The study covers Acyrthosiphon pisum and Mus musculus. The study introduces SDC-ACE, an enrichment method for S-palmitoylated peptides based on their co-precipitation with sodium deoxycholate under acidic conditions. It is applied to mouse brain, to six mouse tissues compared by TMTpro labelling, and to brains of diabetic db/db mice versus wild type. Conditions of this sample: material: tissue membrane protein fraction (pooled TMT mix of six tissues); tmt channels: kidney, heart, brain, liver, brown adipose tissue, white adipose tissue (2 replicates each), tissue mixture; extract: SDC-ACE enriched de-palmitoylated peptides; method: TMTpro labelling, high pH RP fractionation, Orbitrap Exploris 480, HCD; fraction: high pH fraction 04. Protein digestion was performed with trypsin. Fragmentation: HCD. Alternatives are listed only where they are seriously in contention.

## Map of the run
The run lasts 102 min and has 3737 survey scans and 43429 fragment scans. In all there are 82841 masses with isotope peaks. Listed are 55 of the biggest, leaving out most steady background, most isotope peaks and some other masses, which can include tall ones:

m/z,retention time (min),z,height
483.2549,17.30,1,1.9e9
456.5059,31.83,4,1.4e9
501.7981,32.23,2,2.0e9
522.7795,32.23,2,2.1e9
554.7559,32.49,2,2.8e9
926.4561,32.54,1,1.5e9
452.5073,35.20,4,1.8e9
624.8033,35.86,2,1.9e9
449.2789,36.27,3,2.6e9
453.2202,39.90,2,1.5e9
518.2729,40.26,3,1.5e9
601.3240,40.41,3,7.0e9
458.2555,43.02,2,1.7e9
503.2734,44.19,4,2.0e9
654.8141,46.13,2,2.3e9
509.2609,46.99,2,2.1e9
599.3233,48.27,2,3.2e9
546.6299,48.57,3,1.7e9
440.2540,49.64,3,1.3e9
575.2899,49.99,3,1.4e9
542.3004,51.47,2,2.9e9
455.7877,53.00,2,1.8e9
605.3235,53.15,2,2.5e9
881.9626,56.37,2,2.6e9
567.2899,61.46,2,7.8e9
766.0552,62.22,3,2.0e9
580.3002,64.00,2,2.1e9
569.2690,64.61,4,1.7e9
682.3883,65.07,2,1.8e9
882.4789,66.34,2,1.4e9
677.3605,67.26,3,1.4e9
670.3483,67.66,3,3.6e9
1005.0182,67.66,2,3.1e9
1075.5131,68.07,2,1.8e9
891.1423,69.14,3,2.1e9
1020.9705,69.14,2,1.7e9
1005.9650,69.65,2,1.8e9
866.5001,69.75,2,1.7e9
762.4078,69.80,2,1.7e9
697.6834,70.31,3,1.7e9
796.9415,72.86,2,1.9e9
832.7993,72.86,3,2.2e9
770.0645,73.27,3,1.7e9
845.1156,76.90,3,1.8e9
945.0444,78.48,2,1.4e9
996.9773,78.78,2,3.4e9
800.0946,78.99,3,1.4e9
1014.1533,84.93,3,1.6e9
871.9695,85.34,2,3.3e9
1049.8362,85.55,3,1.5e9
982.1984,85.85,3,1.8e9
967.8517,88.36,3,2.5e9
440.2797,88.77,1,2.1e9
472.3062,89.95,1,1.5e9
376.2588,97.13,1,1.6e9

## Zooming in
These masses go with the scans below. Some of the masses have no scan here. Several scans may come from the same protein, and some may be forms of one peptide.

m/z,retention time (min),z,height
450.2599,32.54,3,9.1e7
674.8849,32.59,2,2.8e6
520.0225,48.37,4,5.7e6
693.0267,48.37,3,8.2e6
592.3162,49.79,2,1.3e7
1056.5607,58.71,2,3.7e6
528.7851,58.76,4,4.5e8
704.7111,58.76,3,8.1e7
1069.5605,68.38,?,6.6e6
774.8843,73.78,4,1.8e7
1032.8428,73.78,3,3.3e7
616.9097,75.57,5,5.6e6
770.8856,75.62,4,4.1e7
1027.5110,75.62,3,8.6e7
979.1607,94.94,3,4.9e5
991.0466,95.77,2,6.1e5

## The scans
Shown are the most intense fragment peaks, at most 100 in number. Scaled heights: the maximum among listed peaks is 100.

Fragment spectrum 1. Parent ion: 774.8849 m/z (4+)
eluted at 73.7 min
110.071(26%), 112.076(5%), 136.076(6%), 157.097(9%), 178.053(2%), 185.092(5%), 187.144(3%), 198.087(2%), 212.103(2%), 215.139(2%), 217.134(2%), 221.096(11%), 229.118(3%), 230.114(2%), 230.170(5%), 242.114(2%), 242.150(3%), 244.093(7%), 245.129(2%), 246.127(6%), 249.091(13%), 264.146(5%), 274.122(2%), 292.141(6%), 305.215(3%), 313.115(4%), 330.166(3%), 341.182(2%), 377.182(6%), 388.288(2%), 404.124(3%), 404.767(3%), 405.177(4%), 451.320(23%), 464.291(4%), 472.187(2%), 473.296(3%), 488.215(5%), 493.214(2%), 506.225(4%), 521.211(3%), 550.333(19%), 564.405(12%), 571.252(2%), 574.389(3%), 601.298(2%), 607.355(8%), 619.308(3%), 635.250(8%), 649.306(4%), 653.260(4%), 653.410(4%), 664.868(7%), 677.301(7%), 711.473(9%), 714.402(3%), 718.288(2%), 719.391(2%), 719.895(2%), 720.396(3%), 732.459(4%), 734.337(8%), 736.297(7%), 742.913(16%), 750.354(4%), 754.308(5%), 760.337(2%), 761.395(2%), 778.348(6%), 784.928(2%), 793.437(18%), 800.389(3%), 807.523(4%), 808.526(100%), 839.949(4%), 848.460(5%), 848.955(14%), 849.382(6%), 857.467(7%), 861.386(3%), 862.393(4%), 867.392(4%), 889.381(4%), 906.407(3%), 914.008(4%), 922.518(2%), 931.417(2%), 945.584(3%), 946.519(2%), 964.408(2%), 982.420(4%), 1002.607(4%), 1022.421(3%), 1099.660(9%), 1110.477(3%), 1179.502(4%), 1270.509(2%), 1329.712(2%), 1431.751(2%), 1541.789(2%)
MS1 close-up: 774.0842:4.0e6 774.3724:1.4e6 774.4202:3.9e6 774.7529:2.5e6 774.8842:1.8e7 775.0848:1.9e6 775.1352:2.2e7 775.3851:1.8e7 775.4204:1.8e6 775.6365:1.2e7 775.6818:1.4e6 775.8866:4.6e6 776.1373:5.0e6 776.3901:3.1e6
Candidate peptides:
  M(+15.99)TPSGYTLDQC(+57.02)IQTGVDNPGHPFIK(+304.21) - 99%
Labelled peaks:
451.320 y1
564.405 y2
711.473 y3
808.526 y4
404.767 y4++
945.584 y5
473.296 y5++
1002.607 y6
1099.660 y7
550.333 y7++
607.355 y8++
664.868 y9++
714.402 y10++
742.913 y11++
793.437 y12++
857.467 y13++
914.008 y14++
249.091 b2
653.260 b6
754.308 b7
867.392 b8
982.420 b9
1110.477 b10
1270.509 b11
784.928 y12-NH3++
848.460 y13-H2O++
848.955 y13-NH3++
185.092 b2-CH4SO
472.187 b5-H2O
635.250 b6-H2O
736.297 b7-H2O
849.382 b8-H2O
964.408 b9-H2O
221.096 a2
157.097 int(GV)
187.144 int(TL-CO)
212.103 int(NP)
215.139 int(TL)
217.134 int(PF-CO)
229.118 int(LD)
230.114 int(QT)
242.114 int(PSG)
242.150 int(IQ)
244.093 int(DQ)
245.129 int(PF)
246.127 int(C(+57.02)I-CO)
274.122 int(C(+57.02)I)
292.141 int(PGH)
330.166 int(TLD)
404.124 int(DQC(+57.02))
405.177 int(PSGY)
506.225 int(PSGYT)
619.308 int(PSGYTL)
110.071 immonium H
136.076 immonium Y
305.215 whole tag

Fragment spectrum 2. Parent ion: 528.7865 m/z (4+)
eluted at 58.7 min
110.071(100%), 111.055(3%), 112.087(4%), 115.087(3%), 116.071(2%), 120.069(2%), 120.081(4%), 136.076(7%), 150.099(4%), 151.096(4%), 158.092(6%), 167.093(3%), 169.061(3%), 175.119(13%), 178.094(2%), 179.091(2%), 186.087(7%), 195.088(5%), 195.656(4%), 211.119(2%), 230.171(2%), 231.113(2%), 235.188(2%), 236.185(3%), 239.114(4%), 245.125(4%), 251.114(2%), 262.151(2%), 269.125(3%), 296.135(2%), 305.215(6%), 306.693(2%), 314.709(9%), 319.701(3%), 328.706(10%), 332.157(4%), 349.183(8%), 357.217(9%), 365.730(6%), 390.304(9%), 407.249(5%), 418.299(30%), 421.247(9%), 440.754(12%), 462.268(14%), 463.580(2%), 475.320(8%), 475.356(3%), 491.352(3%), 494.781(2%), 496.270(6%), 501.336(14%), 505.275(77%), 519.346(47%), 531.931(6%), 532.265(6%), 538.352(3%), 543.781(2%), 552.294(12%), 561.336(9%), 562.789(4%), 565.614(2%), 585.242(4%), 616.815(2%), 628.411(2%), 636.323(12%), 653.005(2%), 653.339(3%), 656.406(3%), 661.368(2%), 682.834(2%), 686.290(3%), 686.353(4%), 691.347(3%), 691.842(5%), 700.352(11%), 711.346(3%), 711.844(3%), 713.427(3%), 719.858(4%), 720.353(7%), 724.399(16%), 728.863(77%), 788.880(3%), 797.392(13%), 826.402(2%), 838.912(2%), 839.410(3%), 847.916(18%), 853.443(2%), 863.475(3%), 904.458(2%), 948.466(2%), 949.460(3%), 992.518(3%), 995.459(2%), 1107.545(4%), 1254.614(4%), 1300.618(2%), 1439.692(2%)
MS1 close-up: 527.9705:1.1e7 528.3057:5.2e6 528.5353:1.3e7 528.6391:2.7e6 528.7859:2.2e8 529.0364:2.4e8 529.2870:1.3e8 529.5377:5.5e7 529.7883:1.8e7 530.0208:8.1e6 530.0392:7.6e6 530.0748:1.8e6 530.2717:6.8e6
Candidate peptides:
  (+304.21)-ITHGQFDERYVLSSR - 99%
Labelled peaks:
175.119 y1
262.151 y2
349.183 y3
462.268 y4
561.336 y5
724.399 y6
440.754 y7++
505.275 y8++
562.789 y9++
636.323 y10++
700.352 y11++
728.863 y12++
797.392 y13++
531.931 y13+++
847.916 y14++
565.614 y14+++
418.299 b1
519.346 b2
656.406 b3
328.706 b3++
713.427 b4
357.217 b4++
421.247 b5++
494.781 b6++
552.294 b7++
616.815 b8++
463.580 b9+++
158.092 y1-NH3
245.125 y2-NH3
332.157 y3-NH3
863.475 y7-NH3
992.518 y8-NH3
496.270 y8-H2O++
1107.545 y9-NH3
1254.614 y10-NH3
691.347 y11-H2O++
691.842 y11-NH3++
1439.692 y12-NH3
719.858 y12-H2O++
720.353 y12-NH3++
788.880 y13-NH3++
838.912 y14-H2O++
839.410 y14-NH3++
501.336 b2-H2O
319.701 b3-H2O++
543.781 b7-NH3++
686.353 b9-NH3++
390.304 a1
491.352 a2
628.411 a3
167.093 int(HG-CO)
186.087 int(GQ)
195.088 int(HG)
211.119 int(TH-CO)
239.114 int(TH)
296.135 int(THG)
110.071 immonium H
112.087 immonium R-NH3
120.081 immonium F
136.076 immonium Y
305.215 whole tag
532.265 y13+++ isotope

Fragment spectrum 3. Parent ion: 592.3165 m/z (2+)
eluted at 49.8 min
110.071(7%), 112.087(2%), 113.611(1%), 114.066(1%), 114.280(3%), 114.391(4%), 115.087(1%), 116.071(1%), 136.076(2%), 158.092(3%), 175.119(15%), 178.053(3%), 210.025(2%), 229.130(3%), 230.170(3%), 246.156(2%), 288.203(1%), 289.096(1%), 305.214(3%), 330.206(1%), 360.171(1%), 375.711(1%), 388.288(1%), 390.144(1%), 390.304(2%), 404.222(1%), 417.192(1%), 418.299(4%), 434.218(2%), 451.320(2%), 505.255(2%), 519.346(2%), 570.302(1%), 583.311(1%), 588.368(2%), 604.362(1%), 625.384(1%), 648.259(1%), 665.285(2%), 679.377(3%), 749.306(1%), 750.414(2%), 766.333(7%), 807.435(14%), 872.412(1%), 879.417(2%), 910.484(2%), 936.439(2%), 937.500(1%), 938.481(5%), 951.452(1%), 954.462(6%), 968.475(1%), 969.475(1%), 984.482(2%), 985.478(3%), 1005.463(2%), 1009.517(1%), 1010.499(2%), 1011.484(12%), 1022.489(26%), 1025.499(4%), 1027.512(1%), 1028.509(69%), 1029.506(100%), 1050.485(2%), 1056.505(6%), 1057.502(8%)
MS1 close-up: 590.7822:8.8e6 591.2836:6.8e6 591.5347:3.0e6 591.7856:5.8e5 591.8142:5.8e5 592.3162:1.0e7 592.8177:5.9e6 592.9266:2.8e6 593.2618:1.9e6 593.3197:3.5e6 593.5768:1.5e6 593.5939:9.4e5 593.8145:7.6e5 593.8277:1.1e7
Candidate peptides:
  (+304.21)-LTC(+57.02)AGMAR - 99%
Labelled peaks:
175.119 y1
246.156 y2
434.218 y4
505.255 y5
665.285 y6
766.333 y7
418.299 b1
519.346 b2
679.377 b3
750.414 b4
807.435 b5
938.481 b6
1009.517 b7
158.092 y1-NH3
229.130 y2-NH3
360.171 y3-NH3
417.192 y4-NH3
648.259 y6-NH3
749.306 y7-NH3
390.304 a1
910.484 a6
583.311 p-H2O++
112.087 immonium R-NH3
305.214 whole tag

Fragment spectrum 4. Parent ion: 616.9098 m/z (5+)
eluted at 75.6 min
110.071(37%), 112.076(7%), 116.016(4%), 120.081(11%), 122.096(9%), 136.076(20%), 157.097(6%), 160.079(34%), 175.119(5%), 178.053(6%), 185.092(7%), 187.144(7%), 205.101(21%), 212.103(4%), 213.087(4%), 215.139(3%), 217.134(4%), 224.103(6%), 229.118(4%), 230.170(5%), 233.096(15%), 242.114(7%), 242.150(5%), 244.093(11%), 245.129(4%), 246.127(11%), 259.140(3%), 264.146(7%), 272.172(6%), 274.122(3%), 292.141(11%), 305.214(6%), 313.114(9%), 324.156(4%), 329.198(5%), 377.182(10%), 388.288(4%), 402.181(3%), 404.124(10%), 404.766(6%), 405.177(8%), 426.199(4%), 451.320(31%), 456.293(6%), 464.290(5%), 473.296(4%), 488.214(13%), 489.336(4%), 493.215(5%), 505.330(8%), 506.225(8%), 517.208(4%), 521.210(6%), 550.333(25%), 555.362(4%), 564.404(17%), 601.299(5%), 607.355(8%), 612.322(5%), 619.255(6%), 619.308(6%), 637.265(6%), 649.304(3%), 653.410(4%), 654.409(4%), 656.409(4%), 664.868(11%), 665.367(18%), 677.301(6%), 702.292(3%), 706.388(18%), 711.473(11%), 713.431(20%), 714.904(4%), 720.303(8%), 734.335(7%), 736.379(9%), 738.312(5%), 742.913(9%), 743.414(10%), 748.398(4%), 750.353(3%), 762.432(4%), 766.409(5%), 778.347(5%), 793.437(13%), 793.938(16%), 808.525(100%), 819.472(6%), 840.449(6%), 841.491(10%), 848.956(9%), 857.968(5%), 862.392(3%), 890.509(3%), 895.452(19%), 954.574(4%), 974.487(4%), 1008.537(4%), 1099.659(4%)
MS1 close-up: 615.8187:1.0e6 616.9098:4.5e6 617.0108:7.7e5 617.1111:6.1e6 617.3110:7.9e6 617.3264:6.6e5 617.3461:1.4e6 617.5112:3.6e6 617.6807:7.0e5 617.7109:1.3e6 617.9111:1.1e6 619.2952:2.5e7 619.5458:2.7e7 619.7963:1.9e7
Relative to scan 1, this peptide measures about 16.00 Da lighter. Recurring here: that scan's y4++, y5++, y7, y7++, y8++, y9++, y11++ and y12++. Moved by the same mass: that scan's b2 to 233.096, b6 to 637.265, b7 to 738.312.
Candidate peptides:
  MTPSGYTLDQC(+57.02)IQTGVDNPGHPFIK(+304.21) - 99%
Labelled peaks:
451.320 y1
564.404 y2
711.473 y3
808.525 y4
404.766 y4++
473.296 y5++
1099.659 y7
550.333 y7++
607.355 y8++
664.868 y9++
742.913 y11++
793.437 y12++
233.096 b2
637.265 b6
738.312 b7
848.956 y13-NH3++
619.255 b6-H2O
720.303 b7-H2O
205.101 a2
157.097 int(GV)
185.092 int(PS)
187.144 int(TL-CO)
212.103 int(NP)
215.139 int(TL)
217.134 int(PF-CO)
224.103 int(PSG-H2O)
229.118 int(LD)
242.114 int(PSG)
242.150 int(IQ)
244.093 int(DQ)
245.129 int(PF)
246.127 int(C(+57.02)I-CO)
274.122 int(C(+57.02)I)
292.141 int(PGH)
402.181 int(QC(+57.02)I)
404.124 int(DQC(+57.02))
405.177 int(PSGY)
426.199 int(VDNP)
506.225 int(PSGYT)
517.208 int(LDQC(+57.02))
619.308 int(PSGYTL)
110.071 immonium H
120.081 immonium F
136.076 immonium Y
305.214 whole tag
665.367 y9++ isotope
743.414 y11++ isotope
793.938 y12++ isotope

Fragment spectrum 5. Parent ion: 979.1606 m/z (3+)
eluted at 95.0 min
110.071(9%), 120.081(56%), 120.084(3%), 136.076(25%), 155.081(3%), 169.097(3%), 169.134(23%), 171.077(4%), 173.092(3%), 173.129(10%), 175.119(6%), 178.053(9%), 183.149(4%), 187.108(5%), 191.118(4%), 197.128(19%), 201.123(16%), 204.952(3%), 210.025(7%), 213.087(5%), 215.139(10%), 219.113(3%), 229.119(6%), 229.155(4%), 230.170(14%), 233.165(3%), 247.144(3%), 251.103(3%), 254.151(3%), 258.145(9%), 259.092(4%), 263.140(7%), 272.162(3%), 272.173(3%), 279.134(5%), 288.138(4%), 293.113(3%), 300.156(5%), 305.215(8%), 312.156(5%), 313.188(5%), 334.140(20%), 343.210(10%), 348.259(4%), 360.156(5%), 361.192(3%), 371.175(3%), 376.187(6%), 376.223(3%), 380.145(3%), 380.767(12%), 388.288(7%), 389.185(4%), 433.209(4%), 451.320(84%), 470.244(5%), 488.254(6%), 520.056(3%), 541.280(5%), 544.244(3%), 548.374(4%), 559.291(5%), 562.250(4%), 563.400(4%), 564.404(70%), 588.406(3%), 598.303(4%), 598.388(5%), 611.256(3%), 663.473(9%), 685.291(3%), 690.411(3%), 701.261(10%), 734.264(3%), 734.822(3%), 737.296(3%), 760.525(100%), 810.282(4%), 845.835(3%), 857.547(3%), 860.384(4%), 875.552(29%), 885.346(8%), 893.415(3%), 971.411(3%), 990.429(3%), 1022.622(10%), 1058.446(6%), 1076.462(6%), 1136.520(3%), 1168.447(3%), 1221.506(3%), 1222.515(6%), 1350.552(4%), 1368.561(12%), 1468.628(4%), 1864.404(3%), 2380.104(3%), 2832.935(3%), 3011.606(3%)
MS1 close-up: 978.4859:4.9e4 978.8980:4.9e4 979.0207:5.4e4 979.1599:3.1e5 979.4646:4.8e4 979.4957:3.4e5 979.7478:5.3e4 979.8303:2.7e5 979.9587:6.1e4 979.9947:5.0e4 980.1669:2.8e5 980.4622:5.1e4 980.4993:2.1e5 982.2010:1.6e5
Candidate peptides:
  TVGMVAGDEESYEVFADLFDPVIK(+304.21) - 99%
Labelled peaks:
451.320 y1
564.404 y2
663.473 y3
760.525 y4
380.767 y4++
875.552 y5
1022.622 y6
201.123 b2
258.145 b3
389.185 b4
488.254 b5
559.291 b6
860.384 b9
1076.462 b11
1368.561 b13
857.547 y5-H2O
371.175 b4-H2O
470.244 b5-H2O
541.280 b6-H2O
598.303 b7-H2O
971.411 b10-H2O
1058.446 b11-H2O
1221.506 b12-H2O
1350.552 b13-H2O
173.129 a2
361.192 a4
169.134 int(PV-CO)
191.118 int(FA-CO)
197.128 int(PV)
213.087 int(DP)
219.113 int(FA)
229.119 int(EV)
247.144 int(VF)
251.103 int(SY)
259.092 int(EE)
288.138 int(VGM)
293.113 int(YE)
300.156 int(ADL)
312.156 int(DPV)
334.140 int(FAD)
360.156 int(FDP)
376.187 int(EVF)
380.145 int(ESY)
433.209 int(VFAD)
120.081 immonium F
136.076 immonium Y
305.215 whole tag

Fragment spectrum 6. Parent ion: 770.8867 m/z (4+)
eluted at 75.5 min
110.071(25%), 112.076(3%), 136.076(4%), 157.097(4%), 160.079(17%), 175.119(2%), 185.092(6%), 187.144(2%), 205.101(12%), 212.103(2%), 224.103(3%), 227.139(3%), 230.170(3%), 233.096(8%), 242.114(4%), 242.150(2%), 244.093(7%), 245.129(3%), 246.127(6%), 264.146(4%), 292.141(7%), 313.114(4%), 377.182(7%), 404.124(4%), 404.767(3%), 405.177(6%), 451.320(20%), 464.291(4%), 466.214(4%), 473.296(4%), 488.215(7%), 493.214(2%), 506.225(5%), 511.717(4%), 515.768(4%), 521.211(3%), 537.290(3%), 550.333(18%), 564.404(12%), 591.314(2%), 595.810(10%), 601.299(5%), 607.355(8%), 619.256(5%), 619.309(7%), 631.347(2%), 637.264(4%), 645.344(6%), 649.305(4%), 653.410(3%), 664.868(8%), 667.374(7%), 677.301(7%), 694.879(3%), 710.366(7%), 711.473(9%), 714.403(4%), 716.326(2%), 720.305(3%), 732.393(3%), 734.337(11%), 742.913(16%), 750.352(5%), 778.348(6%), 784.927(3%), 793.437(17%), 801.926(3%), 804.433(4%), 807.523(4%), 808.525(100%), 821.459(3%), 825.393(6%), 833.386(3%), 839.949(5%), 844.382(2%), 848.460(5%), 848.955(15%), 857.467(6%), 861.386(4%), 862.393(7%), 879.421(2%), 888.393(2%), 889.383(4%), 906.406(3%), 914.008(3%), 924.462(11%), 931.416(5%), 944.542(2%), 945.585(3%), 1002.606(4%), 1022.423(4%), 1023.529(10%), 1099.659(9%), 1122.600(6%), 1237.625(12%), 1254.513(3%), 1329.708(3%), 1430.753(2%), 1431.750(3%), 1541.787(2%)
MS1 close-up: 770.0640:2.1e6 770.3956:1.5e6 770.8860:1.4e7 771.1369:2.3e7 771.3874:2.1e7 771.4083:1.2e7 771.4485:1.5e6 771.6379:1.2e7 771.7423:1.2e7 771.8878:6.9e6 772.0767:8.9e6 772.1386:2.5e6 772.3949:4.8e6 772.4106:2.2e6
The same neutral mass as scan 4, in a different charge state and at about the same time. Shared peaks include scan 4's y4++, y5++, y7, y7++, y8++, y9++, y11++ and y12++.
Candidate peptides:
  MTPSGYTLDQC(+57.02)IQTGVDNPGHPFIK(+304.21) - 99%
Labelled peaks:
451.320 y1
564.404 y2
711.473 y3
808.525 y4
404.767 y4++
945.585 y5
473.296 y5++
1002.606 y6
1099.659 y7
550.333 y7++
607.355 y8++
664.868 y9++
714.403 y10++
742.913 y11++
793.437 y12++
857.467 y13++
914.008 y14++
233.096 b2
637.264 b6
1254.513 b11
784.927 y12-NH3++
848.460 y13-H2O++
848.955 y13-NH3++
619.256 b6-H2O
720.305 b7-H2O
833.386 b8-H2O
205.101 a2
157.097 int(GV)
185.092 int(PS)
212.103 int(NP)
224.103 int(PSG-H2O)
242.114 int(PSG)
242.150 int(IQ)
244.093 int(DQ)
245.129 int(PF)
292.141 int(PGH)
404.124 int(DQC(+57.02))
405.177 int(PSGY)
506.225 int(PSGYT)
619.309 int(PSGYTL)
110.071 immonium H
136.076 immonium Y

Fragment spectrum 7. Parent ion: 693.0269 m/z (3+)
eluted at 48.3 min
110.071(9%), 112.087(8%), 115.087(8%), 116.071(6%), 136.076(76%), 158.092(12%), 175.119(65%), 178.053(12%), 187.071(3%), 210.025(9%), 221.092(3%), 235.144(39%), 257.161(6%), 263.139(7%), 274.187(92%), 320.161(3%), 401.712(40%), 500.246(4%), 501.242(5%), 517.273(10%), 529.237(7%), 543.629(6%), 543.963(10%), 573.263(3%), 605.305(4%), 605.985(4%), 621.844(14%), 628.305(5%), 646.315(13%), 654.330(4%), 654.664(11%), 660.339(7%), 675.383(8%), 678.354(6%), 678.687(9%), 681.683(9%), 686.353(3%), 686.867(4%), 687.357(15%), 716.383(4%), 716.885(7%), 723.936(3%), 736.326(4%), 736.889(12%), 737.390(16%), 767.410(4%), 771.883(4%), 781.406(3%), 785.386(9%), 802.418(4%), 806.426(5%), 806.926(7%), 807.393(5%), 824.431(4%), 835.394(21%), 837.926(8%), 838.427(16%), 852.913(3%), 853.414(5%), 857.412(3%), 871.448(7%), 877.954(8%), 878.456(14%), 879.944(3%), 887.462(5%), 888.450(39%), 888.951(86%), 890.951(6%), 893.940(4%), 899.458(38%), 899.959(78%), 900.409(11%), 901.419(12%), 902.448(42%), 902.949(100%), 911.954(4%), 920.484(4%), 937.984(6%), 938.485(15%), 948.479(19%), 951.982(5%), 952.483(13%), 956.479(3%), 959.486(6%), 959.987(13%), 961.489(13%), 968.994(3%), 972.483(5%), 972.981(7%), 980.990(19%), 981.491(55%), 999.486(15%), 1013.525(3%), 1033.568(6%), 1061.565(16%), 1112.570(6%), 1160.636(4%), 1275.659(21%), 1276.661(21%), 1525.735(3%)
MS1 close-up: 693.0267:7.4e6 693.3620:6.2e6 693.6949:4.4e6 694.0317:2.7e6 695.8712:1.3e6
Candidate peptides:
  VYGERTELLVDRENEVR - 99%
Labelled peaks:
175.119 y1
274.187 y2
517.273 y4
646.315 y5
802.418 y6
401.712 y6++
621.844 y10++
736.889 y12++
263.139 b2
320.161 b3
605.305 b5
835.394 b7
948.479 b8
1061.565 b9
1160.636 b10
1275.659 b11
716.383 b12++
837.926 b14++
902.448 b15++
951.982 b16++
158.092 y1-NH3
257.161 y2-NH3
500.246 y4-NH3
628.305 y5-H2O
785.386 y6-NH3
900.409 y7-NH3
999.486 y8-NH3
1112.570 y9-NH3
806.426 y13-NH3++
899.458 y15-NH3++
980.990 y16-NH3++
893.940 b15-NH3++
235.144 a2
920.484 a8
1033.568 a9
687.357 p-NH3+++
187.071 int(GE)
221.092 int(YG)
529.237 int(RENE)
112.087 immonium R-NH3
136.076 immonium Y
716.885 b12++ isotope
737.390 y12++ isotope
806.926 y13-NH3++ isotope
838.427 b14++ isotope
899.959 y15-NH3++ isotope
901.419 y7-NH3 isotope
1276.661 b11 isotope

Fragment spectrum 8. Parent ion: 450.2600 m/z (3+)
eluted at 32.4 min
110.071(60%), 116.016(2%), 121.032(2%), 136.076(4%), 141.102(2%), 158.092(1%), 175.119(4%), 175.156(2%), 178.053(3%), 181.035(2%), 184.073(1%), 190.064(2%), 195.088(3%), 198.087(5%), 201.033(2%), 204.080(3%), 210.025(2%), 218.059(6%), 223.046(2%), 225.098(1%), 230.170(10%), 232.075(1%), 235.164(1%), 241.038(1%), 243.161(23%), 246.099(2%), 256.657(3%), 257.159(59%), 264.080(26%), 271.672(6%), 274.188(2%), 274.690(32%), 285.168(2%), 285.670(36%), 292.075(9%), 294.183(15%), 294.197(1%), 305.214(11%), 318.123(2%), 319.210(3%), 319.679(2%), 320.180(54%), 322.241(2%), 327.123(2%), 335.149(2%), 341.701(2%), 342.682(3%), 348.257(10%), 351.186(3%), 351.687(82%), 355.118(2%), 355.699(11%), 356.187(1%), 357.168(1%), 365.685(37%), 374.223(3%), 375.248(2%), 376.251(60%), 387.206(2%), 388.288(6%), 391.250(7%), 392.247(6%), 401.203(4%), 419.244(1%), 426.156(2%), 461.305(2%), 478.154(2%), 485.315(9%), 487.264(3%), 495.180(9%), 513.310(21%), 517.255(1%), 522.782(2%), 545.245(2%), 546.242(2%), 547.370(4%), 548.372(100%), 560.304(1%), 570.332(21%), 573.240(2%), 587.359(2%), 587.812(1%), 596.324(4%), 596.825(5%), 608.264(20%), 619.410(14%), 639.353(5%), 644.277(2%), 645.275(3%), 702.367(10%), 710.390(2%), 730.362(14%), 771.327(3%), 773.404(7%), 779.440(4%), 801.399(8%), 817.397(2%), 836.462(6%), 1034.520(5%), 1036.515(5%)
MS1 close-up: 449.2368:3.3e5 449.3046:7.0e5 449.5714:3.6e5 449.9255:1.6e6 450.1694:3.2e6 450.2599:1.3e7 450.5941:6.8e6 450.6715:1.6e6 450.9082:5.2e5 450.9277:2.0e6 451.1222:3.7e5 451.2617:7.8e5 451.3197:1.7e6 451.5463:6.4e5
Candidate peptides:
  (+304.21)-AHGC(+57.02)APK(+304.21) - 95%
Labelled peaks:
548.372 y2
274.690 y2++
619.410 y3
779.440 y4
836.462 y5
487.264 y6++
376.251 b1
513.310 b2
257.159 b2++
570.332 b3
285.670 b3++
730.362 b4
365.685 b4++
801.399 b5
401.203 b5++
348.257 a1
485.315 a2
702.367 a4
773.404 a5
190.064 int(GC(+57.02)-CO)
195.088 int(HG)
204.080 int(C(+57.02)A-CO)
218.059 int(GC(+57.02))
232.075 int(C(+57.02)A)
355.118 int(HGC(+57.02))
426.156 int(HGC(+57.02)A)
110.071 immonium H
305.214 whole tag

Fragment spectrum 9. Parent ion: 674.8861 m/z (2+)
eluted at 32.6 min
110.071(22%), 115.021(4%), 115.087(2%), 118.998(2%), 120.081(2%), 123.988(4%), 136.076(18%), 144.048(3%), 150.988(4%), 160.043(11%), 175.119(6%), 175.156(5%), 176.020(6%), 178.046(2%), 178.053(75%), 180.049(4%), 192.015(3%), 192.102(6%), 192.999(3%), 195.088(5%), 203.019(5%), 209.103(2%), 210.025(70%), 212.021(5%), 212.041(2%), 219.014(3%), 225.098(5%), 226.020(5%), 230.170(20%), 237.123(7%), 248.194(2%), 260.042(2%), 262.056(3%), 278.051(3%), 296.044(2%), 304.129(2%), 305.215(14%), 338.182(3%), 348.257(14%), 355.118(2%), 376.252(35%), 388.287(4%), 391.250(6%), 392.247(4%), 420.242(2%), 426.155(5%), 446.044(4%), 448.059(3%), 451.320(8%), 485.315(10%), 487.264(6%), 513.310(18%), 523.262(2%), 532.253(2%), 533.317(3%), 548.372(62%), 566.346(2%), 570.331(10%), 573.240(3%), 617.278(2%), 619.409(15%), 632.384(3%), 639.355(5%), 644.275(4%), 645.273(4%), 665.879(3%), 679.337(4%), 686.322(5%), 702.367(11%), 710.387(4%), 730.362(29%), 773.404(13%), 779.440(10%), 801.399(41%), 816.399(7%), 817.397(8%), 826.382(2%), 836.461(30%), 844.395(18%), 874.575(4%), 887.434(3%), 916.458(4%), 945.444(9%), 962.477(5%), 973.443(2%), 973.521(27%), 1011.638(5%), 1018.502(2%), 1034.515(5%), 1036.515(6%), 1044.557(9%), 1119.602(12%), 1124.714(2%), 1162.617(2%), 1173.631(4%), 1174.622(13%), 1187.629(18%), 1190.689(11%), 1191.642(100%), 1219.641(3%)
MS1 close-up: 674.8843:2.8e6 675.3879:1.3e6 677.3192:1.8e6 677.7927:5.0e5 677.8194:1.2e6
Same neutral mass as scan 8, at another charge and at about the same time. Recurring here: that scan's b3, b4, b5, y2, y3, y4, y5 and y6++.
Candidate peptides:
  (+304.21)-AHGC(+57.02)APK(+304.21) - 99%
Labelled peaks:
451.320 y1
548.372 y2
619.409 y3
779.440 y4
836.461 y5
973.521 y6
487.264 y6++
376.252 b1
513.310 b2
570.331 b3
730.362 b4
801.399 b5
348.257 a1
485.315 a2
702.367 a4
773.404 a5
665.879 p-H2O++
355.118 int(HGC(+57.02))
426.155 int(HGC(+57.02)A)
110.071 immonium H
305.215 whole tag

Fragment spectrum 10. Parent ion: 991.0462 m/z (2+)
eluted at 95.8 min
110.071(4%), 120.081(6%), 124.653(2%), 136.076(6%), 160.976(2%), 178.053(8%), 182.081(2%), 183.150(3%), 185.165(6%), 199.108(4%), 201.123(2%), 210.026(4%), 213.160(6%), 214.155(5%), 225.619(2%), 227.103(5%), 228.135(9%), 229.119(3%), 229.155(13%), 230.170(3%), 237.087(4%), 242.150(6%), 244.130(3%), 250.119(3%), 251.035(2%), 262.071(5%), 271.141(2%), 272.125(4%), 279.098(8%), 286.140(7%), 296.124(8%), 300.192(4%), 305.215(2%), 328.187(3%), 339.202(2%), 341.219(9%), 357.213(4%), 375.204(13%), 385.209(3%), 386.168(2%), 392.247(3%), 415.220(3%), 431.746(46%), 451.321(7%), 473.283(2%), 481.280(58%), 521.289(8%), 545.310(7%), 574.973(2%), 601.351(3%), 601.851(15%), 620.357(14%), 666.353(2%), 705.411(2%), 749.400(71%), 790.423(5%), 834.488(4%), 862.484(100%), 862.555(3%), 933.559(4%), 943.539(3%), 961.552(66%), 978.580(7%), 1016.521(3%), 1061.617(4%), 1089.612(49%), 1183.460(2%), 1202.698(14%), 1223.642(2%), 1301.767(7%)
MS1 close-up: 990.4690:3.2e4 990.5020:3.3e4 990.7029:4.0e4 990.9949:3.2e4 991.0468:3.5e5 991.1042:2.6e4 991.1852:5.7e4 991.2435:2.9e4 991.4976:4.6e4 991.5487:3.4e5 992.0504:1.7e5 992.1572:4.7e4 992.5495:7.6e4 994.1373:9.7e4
Candidate peptides:
  (+304.21)-SEVELVQIVIDGVNY - 98%
Labelled peaks:
182.081 y1
296.124 y2
392.247 b1
521.289 b2
620.357 b3
749.400 b4
862.484 b5
961.552 b6
1089.612 b7
1202.698 b8
1301.767 b9
279.098 y2-NH3
943.539 b6-H2O
834.488 a5
933.559 a6
1061.617 a7
185.165 int(LV-CO)
201.123 int(EV-CO)
213.160 int(LV)
214.155 int(QI-CO)
228.135 int(VQ)
229.119 int(EV)
242.150 int(QI)
271.141 int(GVN)
272.125 int(DGV)
286.140 int(IDG)
328.187 int(VID)
341.219 int(LVQ)
385.209 int(VIDG)
386.168 int(DGVN)
136.076 immonium Y
305.215 whole tag

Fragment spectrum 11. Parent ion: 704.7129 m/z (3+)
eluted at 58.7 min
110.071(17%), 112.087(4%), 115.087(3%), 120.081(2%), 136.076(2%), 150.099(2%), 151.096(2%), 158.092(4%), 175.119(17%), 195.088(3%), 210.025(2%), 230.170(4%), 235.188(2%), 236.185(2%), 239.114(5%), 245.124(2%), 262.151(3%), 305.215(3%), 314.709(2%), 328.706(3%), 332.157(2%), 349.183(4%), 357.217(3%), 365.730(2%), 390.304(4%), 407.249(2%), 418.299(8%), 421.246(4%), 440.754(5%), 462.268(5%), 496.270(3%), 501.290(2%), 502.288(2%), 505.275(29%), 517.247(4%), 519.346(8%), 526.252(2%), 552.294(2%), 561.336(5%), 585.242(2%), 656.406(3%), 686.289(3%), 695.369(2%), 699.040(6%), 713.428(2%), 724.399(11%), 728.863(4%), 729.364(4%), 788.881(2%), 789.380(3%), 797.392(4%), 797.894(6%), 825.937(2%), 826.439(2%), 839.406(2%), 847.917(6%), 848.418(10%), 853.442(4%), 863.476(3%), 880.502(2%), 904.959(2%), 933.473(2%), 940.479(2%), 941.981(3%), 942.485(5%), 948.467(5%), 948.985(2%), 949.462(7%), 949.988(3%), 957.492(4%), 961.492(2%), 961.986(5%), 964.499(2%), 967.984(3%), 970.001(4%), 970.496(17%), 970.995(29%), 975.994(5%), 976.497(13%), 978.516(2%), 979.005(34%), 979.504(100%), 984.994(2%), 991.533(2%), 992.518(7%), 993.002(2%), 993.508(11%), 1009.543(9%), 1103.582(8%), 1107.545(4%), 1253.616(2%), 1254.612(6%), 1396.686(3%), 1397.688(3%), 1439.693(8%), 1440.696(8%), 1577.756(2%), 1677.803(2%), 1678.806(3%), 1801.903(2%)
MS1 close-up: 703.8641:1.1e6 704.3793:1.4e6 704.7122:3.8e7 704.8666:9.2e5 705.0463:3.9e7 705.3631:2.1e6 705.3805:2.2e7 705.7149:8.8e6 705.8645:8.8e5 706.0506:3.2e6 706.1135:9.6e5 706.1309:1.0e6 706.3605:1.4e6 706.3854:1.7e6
Same neutral mass as scan 2, in a different charge state and at about the same time. The peaks in common include that scan's y4, y5, y6, y7++, y8++, y12++, y13++ and y14++.
Candidate peptides:
  (+304.21)-ITHGQFDERYVLSSR - 99%
Labelled peaks:
175.119 y1
262.151 y2
349.183 y3
462.268 y4
561.336 y5
724.399 y6
880.502 y7
440.754 y7++
1009.543 y8
505.275 y8++
728.863 y12++
797.392 y13++
847.917 y14++
418.299 b1
519.346 b2
656.406 b3
328.706 b3++
713.428 b4
357.217 b4++
421.246 b5++
1103.582 b7
552.294 b7++
825.937 b11++
158.092 y1-NH3
245.124 y2-NH3
332.157 y3-NH3
863.476 y7-NH3
991.533 y8-H2O
992.518 y8-NH3
496.270 y8-H2O++
1107.545 y9-NH3
1254.612 y10-NH3
1439.693 y12-NH3
788.881 y13-NH3++
1677.803 y14-NH3
839.406 y14-NH3++
390.304 a1
699.040 p-NH3+++
110.071 immonium H
112.087 immonium R-NH3
120.081 immonium F
136.076 immonium Y
305.215 whole tag
729.364 y12++ isotope
789.380 y13-NH3++ isotope
797.894 y13++ isotope
826.439 b11++ isotope
848.418 y14++ isotope
1440.696 y12-NH3 isotope
1678.806 y14-NH3 isotope

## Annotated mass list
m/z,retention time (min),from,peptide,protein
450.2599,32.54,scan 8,(+304.21)-AHGC(+57.02)APK(+304.21),Etnk2
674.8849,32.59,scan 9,(+304.21)-AHGC(+57.02)APK(+304.21),Etnk2
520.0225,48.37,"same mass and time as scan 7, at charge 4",VYGERTELLVDRENEVR,Etnk2
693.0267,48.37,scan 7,VYGERTELLVDRENEVR,Etnk2
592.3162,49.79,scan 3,(+304.21)-LTC(+57.02)AGMAR,Ckmt2
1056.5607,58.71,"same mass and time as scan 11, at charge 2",(+304.21)-ITHGQFDERYVLSSR,Ckmt2
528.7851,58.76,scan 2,(+304.21)-ITHGQFDERYVLSSR,Ckmt2
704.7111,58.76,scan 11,(+304.21)-ITHGQFDERYVLSSR,Ckmt2
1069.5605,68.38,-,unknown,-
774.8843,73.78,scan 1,M(+15.99)TPSGYTLDQC(+57.02)IQTGVDNPGHPFIK(+304.21),Ckmt2
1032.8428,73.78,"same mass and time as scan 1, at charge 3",M(+15.99)TPSGYTLDQC(+57.02)IQTGVDNPGHPFIK(+304.21),Ckmt2
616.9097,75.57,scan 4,MTPSGYTLDQC(+57.02)IQTGVDNPGHPFIK(+304.21),Ckmt2
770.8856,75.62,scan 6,MTPSGYTLDQC(+57.02)IQTGVDNPGHPFIK(+304.21),Ckmt2
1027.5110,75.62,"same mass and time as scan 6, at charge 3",MTPSGYTLDQC(+57.02)IQTGVDNPGHPFIK(+304.21),Ckmt2
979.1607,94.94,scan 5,TVGMVAGDEESYEVFADLFDPVIK(+304.21),Ckmt2
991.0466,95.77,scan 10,(+304.21)-SEVELVQIVIDGVNY,Ckmt2 (or a close relative)

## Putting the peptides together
- Scans 1, 2, 3, 4, 5, 6, 10 and 11: 5 peptides of Creatine kinase S-type, mitochondrial (Ckmt2, Q6P8J7). These scans cover residues 80-128, 150-164, 236-243 and 379-393 of its 419 residues. 1 of the peptides could also come from a close relative.
- Scans 7, 8 and 9: 2 peptides of Ethanolamine kinase 2 (Etnk2, A7MCT6). These scans cover residues 112-128 and 135-141 of its 385 residues.